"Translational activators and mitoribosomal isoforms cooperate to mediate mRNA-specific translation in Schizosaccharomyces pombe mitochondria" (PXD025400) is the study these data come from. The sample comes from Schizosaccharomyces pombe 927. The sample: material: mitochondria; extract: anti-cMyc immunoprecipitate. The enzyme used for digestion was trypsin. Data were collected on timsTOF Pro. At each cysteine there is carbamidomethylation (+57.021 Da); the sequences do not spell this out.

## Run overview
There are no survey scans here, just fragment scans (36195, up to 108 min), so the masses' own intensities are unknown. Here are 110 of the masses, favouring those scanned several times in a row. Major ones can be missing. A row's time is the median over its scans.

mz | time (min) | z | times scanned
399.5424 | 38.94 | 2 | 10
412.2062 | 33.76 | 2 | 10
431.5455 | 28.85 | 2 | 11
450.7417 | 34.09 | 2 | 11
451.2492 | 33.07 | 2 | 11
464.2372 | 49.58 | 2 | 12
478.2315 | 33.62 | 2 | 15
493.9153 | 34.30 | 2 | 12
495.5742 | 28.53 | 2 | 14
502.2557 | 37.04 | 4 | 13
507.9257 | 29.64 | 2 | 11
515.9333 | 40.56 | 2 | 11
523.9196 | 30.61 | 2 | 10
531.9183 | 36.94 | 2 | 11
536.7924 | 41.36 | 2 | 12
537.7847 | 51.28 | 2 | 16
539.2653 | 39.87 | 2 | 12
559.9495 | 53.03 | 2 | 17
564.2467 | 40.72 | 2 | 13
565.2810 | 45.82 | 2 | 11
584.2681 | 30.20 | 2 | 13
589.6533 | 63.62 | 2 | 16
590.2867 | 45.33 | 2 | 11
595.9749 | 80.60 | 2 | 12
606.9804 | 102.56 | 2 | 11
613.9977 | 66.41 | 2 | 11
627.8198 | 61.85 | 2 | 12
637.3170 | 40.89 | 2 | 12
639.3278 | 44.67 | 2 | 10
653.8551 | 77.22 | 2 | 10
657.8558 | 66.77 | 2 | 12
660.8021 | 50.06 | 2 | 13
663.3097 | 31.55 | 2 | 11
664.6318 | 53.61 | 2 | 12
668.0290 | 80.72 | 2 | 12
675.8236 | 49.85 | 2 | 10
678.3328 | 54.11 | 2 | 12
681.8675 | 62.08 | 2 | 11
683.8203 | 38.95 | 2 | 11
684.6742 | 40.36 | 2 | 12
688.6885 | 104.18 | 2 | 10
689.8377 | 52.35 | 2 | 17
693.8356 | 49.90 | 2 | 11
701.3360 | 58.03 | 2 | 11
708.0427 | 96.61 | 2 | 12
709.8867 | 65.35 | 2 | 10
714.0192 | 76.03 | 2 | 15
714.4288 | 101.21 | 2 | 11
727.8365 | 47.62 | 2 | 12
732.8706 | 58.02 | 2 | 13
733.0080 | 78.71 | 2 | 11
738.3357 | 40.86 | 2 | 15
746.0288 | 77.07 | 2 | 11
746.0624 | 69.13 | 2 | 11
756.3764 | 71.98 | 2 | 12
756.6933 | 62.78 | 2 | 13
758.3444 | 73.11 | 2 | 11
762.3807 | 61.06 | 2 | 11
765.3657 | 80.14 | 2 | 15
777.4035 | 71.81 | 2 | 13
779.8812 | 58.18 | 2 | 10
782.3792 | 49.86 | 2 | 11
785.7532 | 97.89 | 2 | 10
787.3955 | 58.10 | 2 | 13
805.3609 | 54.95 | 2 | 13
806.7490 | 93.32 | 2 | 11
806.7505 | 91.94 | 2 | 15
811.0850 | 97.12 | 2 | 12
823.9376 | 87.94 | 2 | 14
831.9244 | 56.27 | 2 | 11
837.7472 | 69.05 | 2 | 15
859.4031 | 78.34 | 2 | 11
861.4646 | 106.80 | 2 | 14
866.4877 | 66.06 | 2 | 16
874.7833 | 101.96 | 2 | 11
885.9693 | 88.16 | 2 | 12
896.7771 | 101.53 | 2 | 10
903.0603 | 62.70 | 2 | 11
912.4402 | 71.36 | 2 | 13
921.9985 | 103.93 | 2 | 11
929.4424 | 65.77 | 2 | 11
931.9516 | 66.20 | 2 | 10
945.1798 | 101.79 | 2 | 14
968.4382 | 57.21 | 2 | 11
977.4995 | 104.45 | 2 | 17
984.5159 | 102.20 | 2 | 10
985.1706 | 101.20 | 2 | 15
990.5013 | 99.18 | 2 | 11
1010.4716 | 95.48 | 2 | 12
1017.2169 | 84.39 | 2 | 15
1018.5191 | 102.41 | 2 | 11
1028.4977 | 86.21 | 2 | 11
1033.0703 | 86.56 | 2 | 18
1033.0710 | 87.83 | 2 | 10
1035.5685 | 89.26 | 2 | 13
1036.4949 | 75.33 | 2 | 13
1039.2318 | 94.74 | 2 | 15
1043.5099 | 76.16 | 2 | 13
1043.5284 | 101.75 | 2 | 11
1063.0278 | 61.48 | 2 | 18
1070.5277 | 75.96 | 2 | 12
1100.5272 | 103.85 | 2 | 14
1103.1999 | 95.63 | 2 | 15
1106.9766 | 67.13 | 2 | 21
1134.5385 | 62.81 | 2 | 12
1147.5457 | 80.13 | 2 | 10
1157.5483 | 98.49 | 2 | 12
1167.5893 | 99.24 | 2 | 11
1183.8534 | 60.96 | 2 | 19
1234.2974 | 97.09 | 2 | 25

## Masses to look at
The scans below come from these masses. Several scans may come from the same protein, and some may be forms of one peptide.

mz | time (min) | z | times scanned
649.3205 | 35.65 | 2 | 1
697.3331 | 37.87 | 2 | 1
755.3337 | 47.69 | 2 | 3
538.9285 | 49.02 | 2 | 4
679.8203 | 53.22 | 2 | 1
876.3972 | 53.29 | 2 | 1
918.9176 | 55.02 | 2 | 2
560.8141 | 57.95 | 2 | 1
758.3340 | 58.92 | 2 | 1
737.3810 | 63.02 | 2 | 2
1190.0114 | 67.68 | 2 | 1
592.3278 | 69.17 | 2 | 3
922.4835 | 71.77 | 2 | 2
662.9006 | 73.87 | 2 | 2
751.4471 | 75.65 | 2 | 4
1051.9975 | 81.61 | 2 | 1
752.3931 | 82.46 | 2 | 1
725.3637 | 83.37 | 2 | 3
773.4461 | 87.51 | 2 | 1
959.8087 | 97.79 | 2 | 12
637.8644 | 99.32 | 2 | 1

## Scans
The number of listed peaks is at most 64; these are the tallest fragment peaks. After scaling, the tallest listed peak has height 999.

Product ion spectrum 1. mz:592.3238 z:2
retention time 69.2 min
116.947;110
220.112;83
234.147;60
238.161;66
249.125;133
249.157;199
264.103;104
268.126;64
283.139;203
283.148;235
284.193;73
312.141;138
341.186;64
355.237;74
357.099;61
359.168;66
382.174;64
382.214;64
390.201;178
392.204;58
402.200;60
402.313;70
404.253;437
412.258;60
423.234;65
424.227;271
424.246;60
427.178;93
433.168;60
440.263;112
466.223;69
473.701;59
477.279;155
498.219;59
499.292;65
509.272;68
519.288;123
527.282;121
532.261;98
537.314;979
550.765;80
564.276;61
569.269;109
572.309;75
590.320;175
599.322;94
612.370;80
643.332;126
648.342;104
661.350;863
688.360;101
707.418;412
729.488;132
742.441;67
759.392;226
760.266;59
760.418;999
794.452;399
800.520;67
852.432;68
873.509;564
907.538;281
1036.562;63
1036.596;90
Possible peptides:
  FYIVAADGLSK - 0.99
Fragment annotation:
* 760.42 = y8
* 661.35 = y7
* 873.51 = y9
* 404.25 = y4
* 424.23 = b3
* 283.15 = a2
* 590.32 = y6
* 643.33 = y7-H2O
* 519.29 = y5
* 572.31 = y6-H2O
* 355.24 = int(IVAA)
* 1036.56 = y10
* 234.15 = y2

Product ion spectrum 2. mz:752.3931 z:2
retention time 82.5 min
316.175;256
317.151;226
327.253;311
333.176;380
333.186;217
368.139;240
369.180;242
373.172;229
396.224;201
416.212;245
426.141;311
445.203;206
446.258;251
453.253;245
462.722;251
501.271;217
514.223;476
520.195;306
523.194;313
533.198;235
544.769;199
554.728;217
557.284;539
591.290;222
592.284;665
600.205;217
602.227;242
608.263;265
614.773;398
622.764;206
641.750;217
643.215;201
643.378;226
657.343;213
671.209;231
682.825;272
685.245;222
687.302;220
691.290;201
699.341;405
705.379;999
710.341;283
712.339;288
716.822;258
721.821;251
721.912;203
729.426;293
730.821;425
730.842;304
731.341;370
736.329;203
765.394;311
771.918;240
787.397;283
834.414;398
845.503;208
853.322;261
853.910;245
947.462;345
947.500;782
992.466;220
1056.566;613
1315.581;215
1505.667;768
Possible peptides:
  ISDQILEIAMQSR - 0.90
Fragment annotation:
* 705.38 = y6
* 947.50 = y8
* 592.28 = y5
* 557.28 = b5
* 834.41 = y7

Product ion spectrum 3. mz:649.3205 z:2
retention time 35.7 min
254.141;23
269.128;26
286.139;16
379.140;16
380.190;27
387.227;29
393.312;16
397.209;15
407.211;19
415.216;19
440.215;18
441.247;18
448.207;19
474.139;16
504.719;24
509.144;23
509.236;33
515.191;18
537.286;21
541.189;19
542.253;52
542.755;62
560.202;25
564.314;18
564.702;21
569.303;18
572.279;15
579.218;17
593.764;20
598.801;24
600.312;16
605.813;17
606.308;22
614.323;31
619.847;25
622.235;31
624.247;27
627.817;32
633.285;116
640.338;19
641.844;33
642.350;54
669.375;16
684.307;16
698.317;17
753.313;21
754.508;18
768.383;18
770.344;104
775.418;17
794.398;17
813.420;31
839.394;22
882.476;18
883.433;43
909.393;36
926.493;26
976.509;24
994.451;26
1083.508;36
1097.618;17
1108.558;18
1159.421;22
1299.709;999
Possible peptides:
  TIAEIHEEAER - 0.99
Fragment annotation:
* 633.29 = y5
* 770.34 = y6
* 542.76 = y9^2 13C
* 542.25 = y9^2
* 883.43 = y7
* 1083.51 = y9
* 387.23 = a4
* 994.45 = y8-H2O
* 598.80 = y10^2
* 753.31 = y6-NH3
* 415.22 = b4
* 794.40 = b7
* 397.21 = b4-H2O

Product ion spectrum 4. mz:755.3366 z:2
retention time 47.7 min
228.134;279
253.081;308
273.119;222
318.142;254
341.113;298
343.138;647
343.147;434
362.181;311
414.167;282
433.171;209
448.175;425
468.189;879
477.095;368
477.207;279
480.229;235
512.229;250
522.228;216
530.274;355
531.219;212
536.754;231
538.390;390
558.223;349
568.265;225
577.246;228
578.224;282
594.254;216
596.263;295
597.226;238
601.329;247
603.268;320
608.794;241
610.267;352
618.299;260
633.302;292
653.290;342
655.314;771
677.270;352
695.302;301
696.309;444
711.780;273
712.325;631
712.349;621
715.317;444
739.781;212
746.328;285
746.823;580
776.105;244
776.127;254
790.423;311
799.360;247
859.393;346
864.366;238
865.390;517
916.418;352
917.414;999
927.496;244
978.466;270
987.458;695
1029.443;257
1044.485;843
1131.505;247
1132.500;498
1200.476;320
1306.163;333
Possible peptides:
  GFSSSGAGFGSGSNYK - 0.99
Fragment annotation:
* 1044.49 = y11
* 655.31 = y6
* 987.46 = y10
* 712.33 = y7
* 746.82 = p-NH3^2
* 448.18 = b5-H2O
* 916.42 = y9
* 859.39 = y8
* 653.29 = y14^2
* 1200.48 = b14
* 695.30 = y7-NH3
* 746.33 = p-H2O^2
* 1131.51 = y12
* 568.27 = y5
* 273.12 = int(SGAG)
* 594.25 = b7

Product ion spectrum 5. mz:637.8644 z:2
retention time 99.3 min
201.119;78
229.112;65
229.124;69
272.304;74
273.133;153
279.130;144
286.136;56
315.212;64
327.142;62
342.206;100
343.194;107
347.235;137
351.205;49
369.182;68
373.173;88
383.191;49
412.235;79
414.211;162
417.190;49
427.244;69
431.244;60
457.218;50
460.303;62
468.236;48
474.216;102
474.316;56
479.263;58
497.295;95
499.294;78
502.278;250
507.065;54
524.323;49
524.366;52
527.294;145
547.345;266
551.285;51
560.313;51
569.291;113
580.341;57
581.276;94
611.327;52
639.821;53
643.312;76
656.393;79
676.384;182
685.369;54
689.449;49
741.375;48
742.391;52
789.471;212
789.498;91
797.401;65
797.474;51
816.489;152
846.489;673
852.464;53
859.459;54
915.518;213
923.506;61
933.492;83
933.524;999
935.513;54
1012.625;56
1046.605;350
Possible peptides:
  DLLSGLESLSLK - 0.99
Fragment annotation:
* 933.52 = y9
* 846.49 = y8
* 1046.61 = y10
* 547.35 = y5
* 915.52 = y9-H2O
* 789.47 = y7
* 676.38 = y6
* 347.24 = y3
* 342.21 = b3
* 797.40 = b8-H2O
* 580.34 = y11^2
* 468.24 = b5-H2O

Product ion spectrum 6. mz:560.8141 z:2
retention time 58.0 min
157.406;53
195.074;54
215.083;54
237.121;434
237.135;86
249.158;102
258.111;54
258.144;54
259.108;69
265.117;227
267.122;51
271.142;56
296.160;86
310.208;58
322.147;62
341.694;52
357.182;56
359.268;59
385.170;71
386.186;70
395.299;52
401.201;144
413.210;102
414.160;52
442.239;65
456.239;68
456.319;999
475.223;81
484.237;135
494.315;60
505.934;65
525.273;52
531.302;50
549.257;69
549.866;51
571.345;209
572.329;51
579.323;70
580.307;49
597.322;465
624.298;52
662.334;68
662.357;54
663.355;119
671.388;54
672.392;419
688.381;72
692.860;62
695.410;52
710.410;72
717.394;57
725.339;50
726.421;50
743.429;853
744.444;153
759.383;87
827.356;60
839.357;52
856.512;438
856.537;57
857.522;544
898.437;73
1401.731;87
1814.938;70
Possible peptides:
  TYIATDPVIK - 0.99
Fragment annotation:
* 456.32 = y4
* 743.43 = y7
* 856.51 = y8
* 237.12 = a2
* 672.39 = y6
* 265.12 = b2
* 571.35 = y5
* 401.20 = int(IATD)
* 385.17 = int(ATDP)
* 359.27 = y3

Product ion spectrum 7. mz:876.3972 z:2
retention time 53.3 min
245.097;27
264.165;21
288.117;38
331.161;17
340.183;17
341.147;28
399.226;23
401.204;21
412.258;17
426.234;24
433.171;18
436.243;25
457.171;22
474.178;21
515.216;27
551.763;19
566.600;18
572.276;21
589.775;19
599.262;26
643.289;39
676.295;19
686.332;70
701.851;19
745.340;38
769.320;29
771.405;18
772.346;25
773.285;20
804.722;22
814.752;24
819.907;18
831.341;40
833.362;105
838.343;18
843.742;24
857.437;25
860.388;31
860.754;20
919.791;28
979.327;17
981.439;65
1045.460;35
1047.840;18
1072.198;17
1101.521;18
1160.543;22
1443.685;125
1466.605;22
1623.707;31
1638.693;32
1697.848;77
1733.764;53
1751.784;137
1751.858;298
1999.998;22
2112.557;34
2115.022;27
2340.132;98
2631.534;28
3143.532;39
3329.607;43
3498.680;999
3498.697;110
Possible peptides:
  ITADQDQFM(ox)SYTTSK - 0.90
Fragment annotation:
* 1751.78 = p
* 833.36 = y7
* 686.33 = y6
* 1638.69 = y14
* 769.32 = y13^2
* 772.35 = b7
* 436.24 = y4
* 1466.61 = y12
* 401.20 = b4
* 676.30 = y11^2

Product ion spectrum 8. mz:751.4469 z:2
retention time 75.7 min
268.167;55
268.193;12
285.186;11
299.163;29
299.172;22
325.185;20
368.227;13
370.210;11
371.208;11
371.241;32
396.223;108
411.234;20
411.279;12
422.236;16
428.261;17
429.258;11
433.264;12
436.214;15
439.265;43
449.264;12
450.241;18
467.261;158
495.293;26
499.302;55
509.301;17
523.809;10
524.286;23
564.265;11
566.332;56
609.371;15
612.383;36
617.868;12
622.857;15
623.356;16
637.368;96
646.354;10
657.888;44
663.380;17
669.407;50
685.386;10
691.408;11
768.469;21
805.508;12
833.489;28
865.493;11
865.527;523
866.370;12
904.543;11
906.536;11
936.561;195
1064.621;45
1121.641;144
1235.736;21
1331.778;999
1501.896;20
Possible peptides:
  GIPLGQAPVGLAGPVR - 0.99
Fragment annotation:
* 1331.78 = y14
* 865.53 = y9
* 936.56 = y10
* 467.26 = int(PLGQA)
* 1121.64 = y12
* 396.22 = int(PLGQ)
* 637.37 = b7
* 566.33 = b6
* 268.17 = b3
* 499.30 = y5
* 669.41 = y7
* 1064.62 = y11
* 657.89 = y14-NH3^2
* 612.38 = y6
* 371.24 = y3
* 833.49 = b9
* 495.29 = int(PVGLAG)
* 299.17 = int(LGQ)
* 768.47 = y8
* 411.23 = y4-NH3
* 1501.90 = p
* 325.19 = int(APVG)
* 428.26 = y4
* 609.37 = a7
* 433.26 = y9^2
* 617.87 = y13^2
* 370.21 = int(LGQA)

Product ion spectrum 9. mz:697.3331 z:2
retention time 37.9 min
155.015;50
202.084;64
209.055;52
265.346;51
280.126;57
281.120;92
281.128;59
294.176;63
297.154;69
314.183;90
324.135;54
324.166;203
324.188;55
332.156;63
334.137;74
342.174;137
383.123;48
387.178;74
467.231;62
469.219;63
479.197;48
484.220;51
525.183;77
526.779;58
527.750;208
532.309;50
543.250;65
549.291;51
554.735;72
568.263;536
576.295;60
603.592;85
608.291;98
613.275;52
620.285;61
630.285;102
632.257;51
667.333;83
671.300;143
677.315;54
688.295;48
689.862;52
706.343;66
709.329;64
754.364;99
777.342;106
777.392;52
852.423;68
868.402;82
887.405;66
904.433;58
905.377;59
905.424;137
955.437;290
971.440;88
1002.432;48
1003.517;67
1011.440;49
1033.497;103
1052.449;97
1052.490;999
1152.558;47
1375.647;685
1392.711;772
Possible peptides:
  QNVPSNSVYEEK - 0.99
Fragment annotation:
* 1052.49 = y9
* 568.26 = y4
* 955.44 = y8
* 324.17 = b3-H2O
* 342.17 = b3
* 754.36 = y6
* 314.18 = a3
* 667.33 = y5
* 868.40 = y7
* 709.33 = b7-H2O
* 469.22 = y8-H2O^2

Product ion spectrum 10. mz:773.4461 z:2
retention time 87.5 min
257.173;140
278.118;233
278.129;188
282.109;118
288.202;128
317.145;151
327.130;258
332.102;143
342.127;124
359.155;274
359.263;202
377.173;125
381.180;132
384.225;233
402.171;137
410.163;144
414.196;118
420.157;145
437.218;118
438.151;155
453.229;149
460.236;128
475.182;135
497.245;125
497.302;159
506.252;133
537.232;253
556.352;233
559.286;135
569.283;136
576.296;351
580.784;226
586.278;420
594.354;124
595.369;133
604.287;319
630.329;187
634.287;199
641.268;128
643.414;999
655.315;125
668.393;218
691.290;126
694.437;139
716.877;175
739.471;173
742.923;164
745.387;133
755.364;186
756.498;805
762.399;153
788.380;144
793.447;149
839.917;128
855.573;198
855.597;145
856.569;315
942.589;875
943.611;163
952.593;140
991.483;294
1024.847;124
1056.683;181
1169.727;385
Possible peptides:
  SSTTNLSVLGNLVLK - 0.90
Fragment annotation:
* 643.41 = y6
* 942.59 = y9
* 756.50 = y7
* 586.28 = b6-H2O
* 1169.73 = y11
* 576.30 = a6
* 604.29 = b6
* 359.16 = b4-H2O
* 384.23 = int(VLGN)
* 359.26 = y3
* 855.57 = y8
* 739.47 = y7-NH3
* 317.15 = int(TTN)
* 377.17 = b4

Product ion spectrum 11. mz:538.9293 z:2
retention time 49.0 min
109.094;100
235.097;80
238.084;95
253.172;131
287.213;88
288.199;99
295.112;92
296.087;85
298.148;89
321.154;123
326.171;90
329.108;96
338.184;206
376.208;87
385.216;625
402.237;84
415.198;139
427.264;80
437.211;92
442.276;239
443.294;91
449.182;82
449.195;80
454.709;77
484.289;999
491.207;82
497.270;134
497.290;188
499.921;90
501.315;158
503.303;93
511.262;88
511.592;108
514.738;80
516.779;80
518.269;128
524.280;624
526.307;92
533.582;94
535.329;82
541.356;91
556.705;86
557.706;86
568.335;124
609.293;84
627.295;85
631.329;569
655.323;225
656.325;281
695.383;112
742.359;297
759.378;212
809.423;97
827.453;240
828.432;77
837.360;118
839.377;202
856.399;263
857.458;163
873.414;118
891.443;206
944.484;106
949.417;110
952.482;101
Possible peptides: no confident match

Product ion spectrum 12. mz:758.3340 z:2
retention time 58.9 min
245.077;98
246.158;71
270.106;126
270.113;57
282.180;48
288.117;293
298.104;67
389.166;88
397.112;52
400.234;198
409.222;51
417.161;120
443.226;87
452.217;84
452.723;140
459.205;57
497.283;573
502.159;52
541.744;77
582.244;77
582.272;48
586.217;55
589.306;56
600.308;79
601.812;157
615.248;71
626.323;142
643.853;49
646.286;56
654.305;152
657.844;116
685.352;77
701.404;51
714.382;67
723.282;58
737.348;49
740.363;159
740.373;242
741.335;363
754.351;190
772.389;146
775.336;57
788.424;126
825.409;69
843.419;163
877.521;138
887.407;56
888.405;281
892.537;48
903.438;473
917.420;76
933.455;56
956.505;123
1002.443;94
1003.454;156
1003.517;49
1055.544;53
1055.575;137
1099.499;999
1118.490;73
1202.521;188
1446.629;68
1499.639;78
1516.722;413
Possible peptides:
  ATDEPNFSNMYAR - 0.99
Fragment annotation:
* 1099.50 = y9
* 741.34 = y6
* 288.12 = b3
* 888.41 = y7
* 654.31 = y5
* 270.11 = b3-H2O
* 417.16 = b4
* 1002.44 = y8
* 389.17 = a4
* 541.74 = y9-NH3^2
* 246.16 = y2
* 775.34 = b7
* 409.22 = y3

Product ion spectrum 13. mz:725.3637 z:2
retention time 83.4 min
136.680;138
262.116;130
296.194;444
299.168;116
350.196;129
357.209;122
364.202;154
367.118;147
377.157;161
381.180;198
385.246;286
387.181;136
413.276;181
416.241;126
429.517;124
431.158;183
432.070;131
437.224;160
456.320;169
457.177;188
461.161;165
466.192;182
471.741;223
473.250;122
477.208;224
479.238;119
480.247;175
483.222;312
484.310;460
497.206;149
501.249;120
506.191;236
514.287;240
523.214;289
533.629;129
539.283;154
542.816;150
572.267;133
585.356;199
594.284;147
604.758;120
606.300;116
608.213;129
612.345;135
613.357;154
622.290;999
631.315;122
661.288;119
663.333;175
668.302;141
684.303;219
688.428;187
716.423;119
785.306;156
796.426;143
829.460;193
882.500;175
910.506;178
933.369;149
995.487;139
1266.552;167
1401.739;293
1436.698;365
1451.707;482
Possible peptides:
  LSLAVENTVGFGNE - 0.90
Fragment annotation:
* 622.29 = y6
* 484.31 = b5
* 296.19 = b3-H2O
* 523.21 = y5
* 385.25 = b4
* 506.19 = y5-NH3
* 585.36 = a6
* 466.19 = y4
* 910.51 = b9-NH3
* 456.32 = a5
* 613.36 = b6

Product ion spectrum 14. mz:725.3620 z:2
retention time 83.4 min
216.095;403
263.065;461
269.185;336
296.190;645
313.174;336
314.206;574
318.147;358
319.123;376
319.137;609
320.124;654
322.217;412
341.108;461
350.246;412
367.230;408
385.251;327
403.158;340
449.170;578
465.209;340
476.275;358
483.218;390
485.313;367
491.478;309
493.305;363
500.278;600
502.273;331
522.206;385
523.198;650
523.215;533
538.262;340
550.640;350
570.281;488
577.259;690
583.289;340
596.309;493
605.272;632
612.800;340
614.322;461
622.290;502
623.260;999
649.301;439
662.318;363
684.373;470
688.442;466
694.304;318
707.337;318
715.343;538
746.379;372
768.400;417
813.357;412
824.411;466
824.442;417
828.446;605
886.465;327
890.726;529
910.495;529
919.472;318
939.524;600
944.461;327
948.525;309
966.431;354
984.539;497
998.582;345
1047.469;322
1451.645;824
Same precursor as scan 13 and at about the same time. Recurring here: scan 13's b4, y5 and y6.
Possible peptides:
  LSLAVENTVGFGNE - 0.99
Fragment annotation:
* 828.45 = b8
* 449.17 = y4-NH3
* 314.21 = b3
* 523.22 = y5
* 910.50 = b9-NH3
* 622.29 = y6
* 984.54 = b10
* 367.23 = b4-H2O
* 319.12 = y3
* 966.43 = y9
* 385.25 = b4
* 1047.47 = y10-H2O

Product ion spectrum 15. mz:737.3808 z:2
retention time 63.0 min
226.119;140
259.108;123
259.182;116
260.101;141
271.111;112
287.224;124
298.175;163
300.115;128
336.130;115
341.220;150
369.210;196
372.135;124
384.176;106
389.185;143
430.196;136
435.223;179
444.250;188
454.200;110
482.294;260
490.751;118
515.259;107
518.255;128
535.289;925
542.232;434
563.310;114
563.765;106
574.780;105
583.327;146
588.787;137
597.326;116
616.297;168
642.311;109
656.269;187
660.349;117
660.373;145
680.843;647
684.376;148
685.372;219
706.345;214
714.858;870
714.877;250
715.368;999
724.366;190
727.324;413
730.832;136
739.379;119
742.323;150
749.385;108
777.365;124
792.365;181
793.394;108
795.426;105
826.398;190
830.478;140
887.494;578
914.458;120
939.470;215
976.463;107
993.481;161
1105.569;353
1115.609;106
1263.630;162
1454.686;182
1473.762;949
Possible peptides:
  LPSALDQDVPQYK - 0.99
Fragment annotation:
* 1473.76 = p
* 535.29 = y4
* 680.84 = y12^2
* 1105.57 = y9
* 482.29 = b5
* 939.47 = b9
* 369.21 = b4
* 298.18 = b3
* 1263.63 = y11
* 341.22 = a4
* 389.19 = int(PQY)
* 588.79 = y10^2
* 518.26 = y4-NH3
* 597.33 = b6
* 749.39 = y6

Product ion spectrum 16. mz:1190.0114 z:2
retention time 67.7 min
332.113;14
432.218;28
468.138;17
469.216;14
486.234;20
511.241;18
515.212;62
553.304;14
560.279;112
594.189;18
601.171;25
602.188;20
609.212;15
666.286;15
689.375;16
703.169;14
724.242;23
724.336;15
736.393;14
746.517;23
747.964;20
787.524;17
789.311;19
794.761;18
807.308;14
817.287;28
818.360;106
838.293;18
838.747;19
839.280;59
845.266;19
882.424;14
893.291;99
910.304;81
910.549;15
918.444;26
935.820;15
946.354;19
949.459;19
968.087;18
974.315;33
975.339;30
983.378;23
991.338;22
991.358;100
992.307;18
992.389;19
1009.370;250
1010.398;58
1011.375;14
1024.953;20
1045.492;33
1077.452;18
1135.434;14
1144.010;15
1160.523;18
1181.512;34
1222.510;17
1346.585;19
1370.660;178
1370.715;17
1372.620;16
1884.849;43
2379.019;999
Possible peptides:
  SDEYNDDAVPLDQVEEGAQER - 0.99
Fragment annotation:
* 2379.02 = p
* 1009.37 = b9
* 1370.66 = y12
* 560.28 = y5
* 818.36 = y7
* 991.36 = b9-H2O
* 893.29 = b8-NH3
* 910.30 = b8
* 839.28 = b7
* 1884.85 = y17
* 1181.51 = p-NH3^2
* 1045.49 = y9
* 432.22 = y3
* 724.24 = b6
* 486.23 = y4-NH3
* 1160.52 = y10
* 609.21 = b5
* 332.11 = b3

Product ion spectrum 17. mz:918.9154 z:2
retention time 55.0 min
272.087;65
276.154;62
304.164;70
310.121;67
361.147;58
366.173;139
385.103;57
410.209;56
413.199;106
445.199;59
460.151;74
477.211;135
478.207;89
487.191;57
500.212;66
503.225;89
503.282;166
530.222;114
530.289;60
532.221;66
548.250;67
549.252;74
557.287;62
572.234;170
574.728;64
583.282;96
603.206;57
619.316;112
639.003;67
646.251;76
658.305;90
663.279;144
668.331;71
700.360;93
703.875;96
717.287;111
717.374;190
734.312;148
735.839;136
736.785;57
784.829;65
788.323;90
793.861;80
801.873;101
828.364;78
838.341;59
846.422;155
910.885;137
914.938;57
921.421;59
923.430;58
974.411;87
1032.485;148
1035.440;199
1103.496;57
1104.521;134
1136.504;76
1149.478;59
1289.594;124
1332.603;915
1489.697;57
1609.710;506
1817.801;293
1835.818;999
Possible peptides:
  YANQADAADAEVDNIEK - 0.99
Fragment annotation:
* 717.37 = y6
* 503.28 = y4
* 846.42 = y7
* 734.31 = b7
* 1032.49 = y9
* 663.28 = b6
* 735.84 = y14-H2O^2
* 477.21 = b4
* 1289.59 = y12
* 717.29 = b7-NH3
* 801.87 = y15^2
* 700.36 = y6-NH3
* 788.32 = b8-NH3
* 828.36 = y16-H2O^2
* 646.25 = b6-NH3
* 548.25 = b5
* 276.15 = y2

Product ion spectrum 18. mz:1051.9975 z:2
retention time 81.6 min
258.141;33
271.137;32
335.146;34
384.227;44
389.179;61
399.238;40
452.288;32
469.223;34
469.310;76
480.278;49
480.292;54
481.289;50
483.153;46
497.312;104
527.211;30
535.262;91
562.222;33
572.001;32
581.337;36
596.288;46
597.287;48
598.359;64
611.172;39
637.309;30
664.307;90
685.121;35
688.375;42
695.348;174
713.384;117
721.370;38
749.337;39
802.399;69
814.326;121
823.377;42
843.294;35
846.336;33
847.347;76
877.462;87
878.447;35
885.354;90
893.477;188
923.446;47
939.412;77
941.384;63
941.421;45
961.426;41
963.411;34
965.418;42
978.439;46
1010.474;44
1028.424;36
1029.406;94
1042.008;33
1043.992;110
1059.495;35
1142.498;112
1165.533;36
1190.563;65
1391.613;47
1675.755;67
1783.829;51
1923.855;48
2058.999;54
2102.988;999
Possible peptides:
  LLGNVTDPEEEEIESLCR - 0.90
Fragment annotation:
* 2102.99 = p
* 713.38 = b7
* 497.31 = b5
* 535.26 = y4
* 664.31 = y5
* 469.31 = a5
* 598.36 = b6
* 480.28 = b5-NH3
* 581.34 = b6-NH3
* 335.15 = y2

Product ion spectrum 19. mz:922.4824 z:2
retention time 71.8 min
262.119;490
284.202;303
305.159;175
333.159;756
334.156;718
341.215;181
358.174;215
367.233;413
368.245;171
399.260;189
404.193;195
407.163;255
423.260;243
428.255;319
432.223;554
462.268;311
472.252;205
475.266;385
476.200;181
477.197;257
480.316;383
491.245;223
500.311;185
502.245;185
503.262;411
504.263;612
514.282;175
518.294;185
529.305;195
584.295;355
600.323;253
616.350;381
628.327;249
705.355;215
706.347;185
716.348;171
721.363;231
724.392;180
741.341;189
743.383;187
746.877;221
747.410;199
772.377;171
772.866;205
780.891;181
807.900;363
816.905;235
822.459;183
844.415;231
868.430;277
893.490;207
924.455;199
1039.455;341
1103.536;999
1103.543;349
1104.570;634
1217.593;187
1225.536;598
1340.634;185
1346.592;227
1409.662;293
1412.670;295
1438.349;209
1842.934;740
Possible peptides:
  VIATIENPADVCVISSR - 0.40
  VIATIENPADVCVVSTR - 0.40
Another sequence also explains some of the peaks.
Fragment annotation, taking the likeliest candidate:
* 367.23 = b4-H2O
* 480.32 = b5-H2O
* 807.90 = y15-NH3^2
* 1103.54 = y10
* 462.27 = y4
* 284.20 = b3
* 721.36 = y6
* 1217.59 = y11
* 780.89 = y14^2
* 724.39 = b7-NH3
* 772.38 = y14-NH3^2
Likely co-fragmented peptide: NFAVALDAGDYAAASQEK, charge 2, m/z 920.94; its peaks: b2 262.12, b4 432.22, y4 491.25, b5 503.26, b6 616.35, y12 1225.54, y14 1409.66

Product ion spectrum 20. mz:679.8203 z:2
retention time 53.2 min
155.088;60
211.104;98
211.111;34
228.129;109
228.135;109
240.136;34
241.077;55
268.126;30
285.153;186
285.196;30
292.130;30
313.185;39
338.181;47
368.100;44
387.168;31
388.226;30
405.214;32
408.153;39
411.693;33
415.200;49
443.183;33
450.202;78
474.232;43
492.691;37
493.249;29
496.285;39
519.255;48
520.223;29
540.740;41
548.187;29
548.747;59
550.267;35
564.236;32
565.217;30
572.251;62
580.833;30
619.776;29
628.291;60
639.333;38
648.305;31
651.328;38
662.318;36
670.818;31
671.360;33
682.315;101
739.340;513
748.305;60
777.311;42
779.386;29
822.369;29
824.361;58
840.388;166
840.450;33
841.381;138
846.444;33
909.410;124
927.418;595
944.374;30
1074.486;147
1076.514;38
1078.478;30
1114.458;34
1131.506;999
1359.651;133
Possible peptides:
  NIGFSTGTNEYR - 0.99
Fragment annotation:
* 1131.51 = y10
* 927.42 = y8
* 739.34 = y6
* 285.15 = b3
* 840.39 = y7
* 1074.49 = y9
* 909.41 = y8-H2O
* 228.14 = b2
* 682.32 = y5
* 450.20 = y3-NH3
* 415.20 = b4-NH3
* 519.26 = b5
* 338.18 = y2
* 211.11 = b2-NH3
* 411.69 = y7-H2O^2
* 405.21 = int(IGFS)
* 564.24 = y4-NH3
* 670.82 = p-H2O^2
* 268.13 = b3-NH3
* 292.13 = int(GFS)
* 822.37 = y7-H2O

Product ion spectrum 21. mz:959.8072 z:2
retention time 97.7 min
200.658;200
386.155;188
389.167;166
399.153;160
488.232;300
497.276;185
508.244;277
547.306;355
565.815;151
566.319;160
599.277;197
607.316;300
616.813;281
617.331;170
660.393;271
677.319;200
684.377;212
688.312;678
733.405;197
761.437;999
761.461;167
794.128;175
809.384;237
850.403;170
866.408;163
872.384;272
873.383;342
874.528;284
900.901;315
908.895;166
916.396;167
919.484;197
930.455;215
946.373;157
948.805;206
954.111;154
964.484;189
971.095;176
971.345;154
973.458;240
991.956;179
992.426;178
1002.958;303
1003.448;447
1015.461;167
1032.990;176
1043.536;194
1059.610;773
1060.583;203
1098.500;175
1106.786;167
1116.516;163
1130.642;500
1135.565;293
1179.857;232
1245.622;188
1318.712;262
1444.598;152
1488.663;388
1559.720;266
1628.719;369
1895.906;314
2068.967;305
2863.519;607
Possible peptides: not identified

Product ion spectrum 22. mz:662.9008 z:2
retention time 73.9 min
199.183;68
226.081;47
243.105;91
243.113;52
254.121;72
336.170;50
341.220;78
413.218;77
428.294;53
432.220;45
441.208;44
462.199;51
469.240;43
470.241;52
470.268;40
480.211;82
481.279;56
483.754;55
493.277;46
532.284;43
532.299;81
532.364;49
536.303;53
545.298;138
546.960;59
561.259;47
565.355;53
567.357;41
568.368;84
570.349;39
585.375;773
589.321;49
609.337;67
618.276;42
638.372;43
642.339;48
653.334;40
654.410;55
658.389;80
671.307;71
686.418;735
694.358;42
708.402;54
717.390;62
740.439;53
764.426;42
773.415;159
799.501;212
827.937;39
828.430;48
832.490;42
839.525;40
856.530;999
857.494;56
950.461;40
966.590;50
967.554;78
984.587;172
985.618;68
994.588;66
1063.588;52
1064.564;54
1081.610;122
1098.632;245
Possible peptides:
  LINQGLTPLLSR - 0.99
Fragment annotation:
* 856.53 = y8
* 585.38 = y5
* 686.42 = y6
* 1098.63 = y10
* 799.50 = y7
* 984.59 = y9
* 1081.61 = y10-NH3
* 967.55 = y9-NH3
* 341.22 = b3
* 413.22 = int(INQG)
* 199.18 = a2
* 740.44 = b7

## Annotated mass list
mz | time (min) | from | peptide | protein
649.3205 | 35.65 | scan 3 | TIAEIHEEAER | tif471
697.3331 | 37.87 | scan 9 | QNVPSNSVYEEK | smb1
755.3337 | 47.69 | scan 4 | GFSSSGAGFGSGSNYK | tif471
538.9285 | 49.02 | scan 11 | unknown | -
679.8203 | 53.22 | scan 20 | NIGFSTGTNEYR | SPBC8E4.01c
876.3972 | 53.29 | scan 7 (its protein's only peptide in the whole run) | ITADQDQFM(ox)SYTTSK | bet5 (rests on one peptide)
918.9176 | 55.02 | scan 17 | YANQADAADAEVDNIEK | SPBC8E4.01c
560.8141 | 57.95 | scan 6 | TYIATDPVIK | pub3
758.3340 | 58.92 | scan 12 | ATDEPNFSNMYAR | tif471
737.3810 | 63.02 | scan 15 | LPSALDQDVPQYK | pub3
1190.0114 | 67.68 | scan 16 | SDEYNDDAVPLDQVEEGAQER | SPBC8E4.01c
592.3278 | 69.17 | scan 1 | FYIVAADGLSK | pub3
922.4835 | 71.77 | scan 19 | VIATIENPADVCVISSR (only a guess) | -
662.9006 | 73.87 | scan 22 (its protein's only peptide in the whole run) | LINQGLTPLLSR | SPCC16C4.04 (rests on one peptide)
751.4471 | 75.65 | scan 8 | GIPLGQAPVGLAGPVR | smb1
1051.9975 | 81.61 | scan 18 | LLGNVTDPEEEEIESLCR | tif471
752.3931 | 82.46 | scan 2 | ISDQILEIAMQSR | tif471
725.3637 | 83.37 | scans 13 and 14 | LSLAVENTVGFGNE | pub3
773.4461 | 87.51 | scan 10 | SSTTNLSVLGNLVLK | pub3
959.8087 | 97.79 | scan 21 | unknown | -
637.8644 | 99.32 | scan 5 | DLLSGLESLSLK | tif471

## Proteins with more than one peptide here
- Scans 1, 6, 10, 13, 14 and 15: 5 peptides of E3 ubiquitin-protein ligase pub3 (pub3, O14326). These scans cover residues 10-20, 114-128, 397-409, 684-693 and 773-786 of its 786 residues.
- Scans 2, 3, 4, 5, 12 and 18: 6 peptides of Eukaryotic translation initiation factor 4 gamma (tif471, Q10475). These scans cover residues 773-784, 909-924, 1027-1039, 1058-1070, 1175-1192 and 1258-1268 of its 1403 residues.
- Scans 8 and 9: 2 peptides of Small nuclear ribonucleoprotein-associated protein B (smb1, Q10163). These scans cover residues 51-62 and 107-122 of its 147 residues.
- Scans 16, 17 and 20: 3 peptides of Putative inorganic phosphate transporter C8E4.01c (SPBC8E4.01c, O42885). These scans cover residues 14-34, 305-321 and 375-386 of its 572 residues.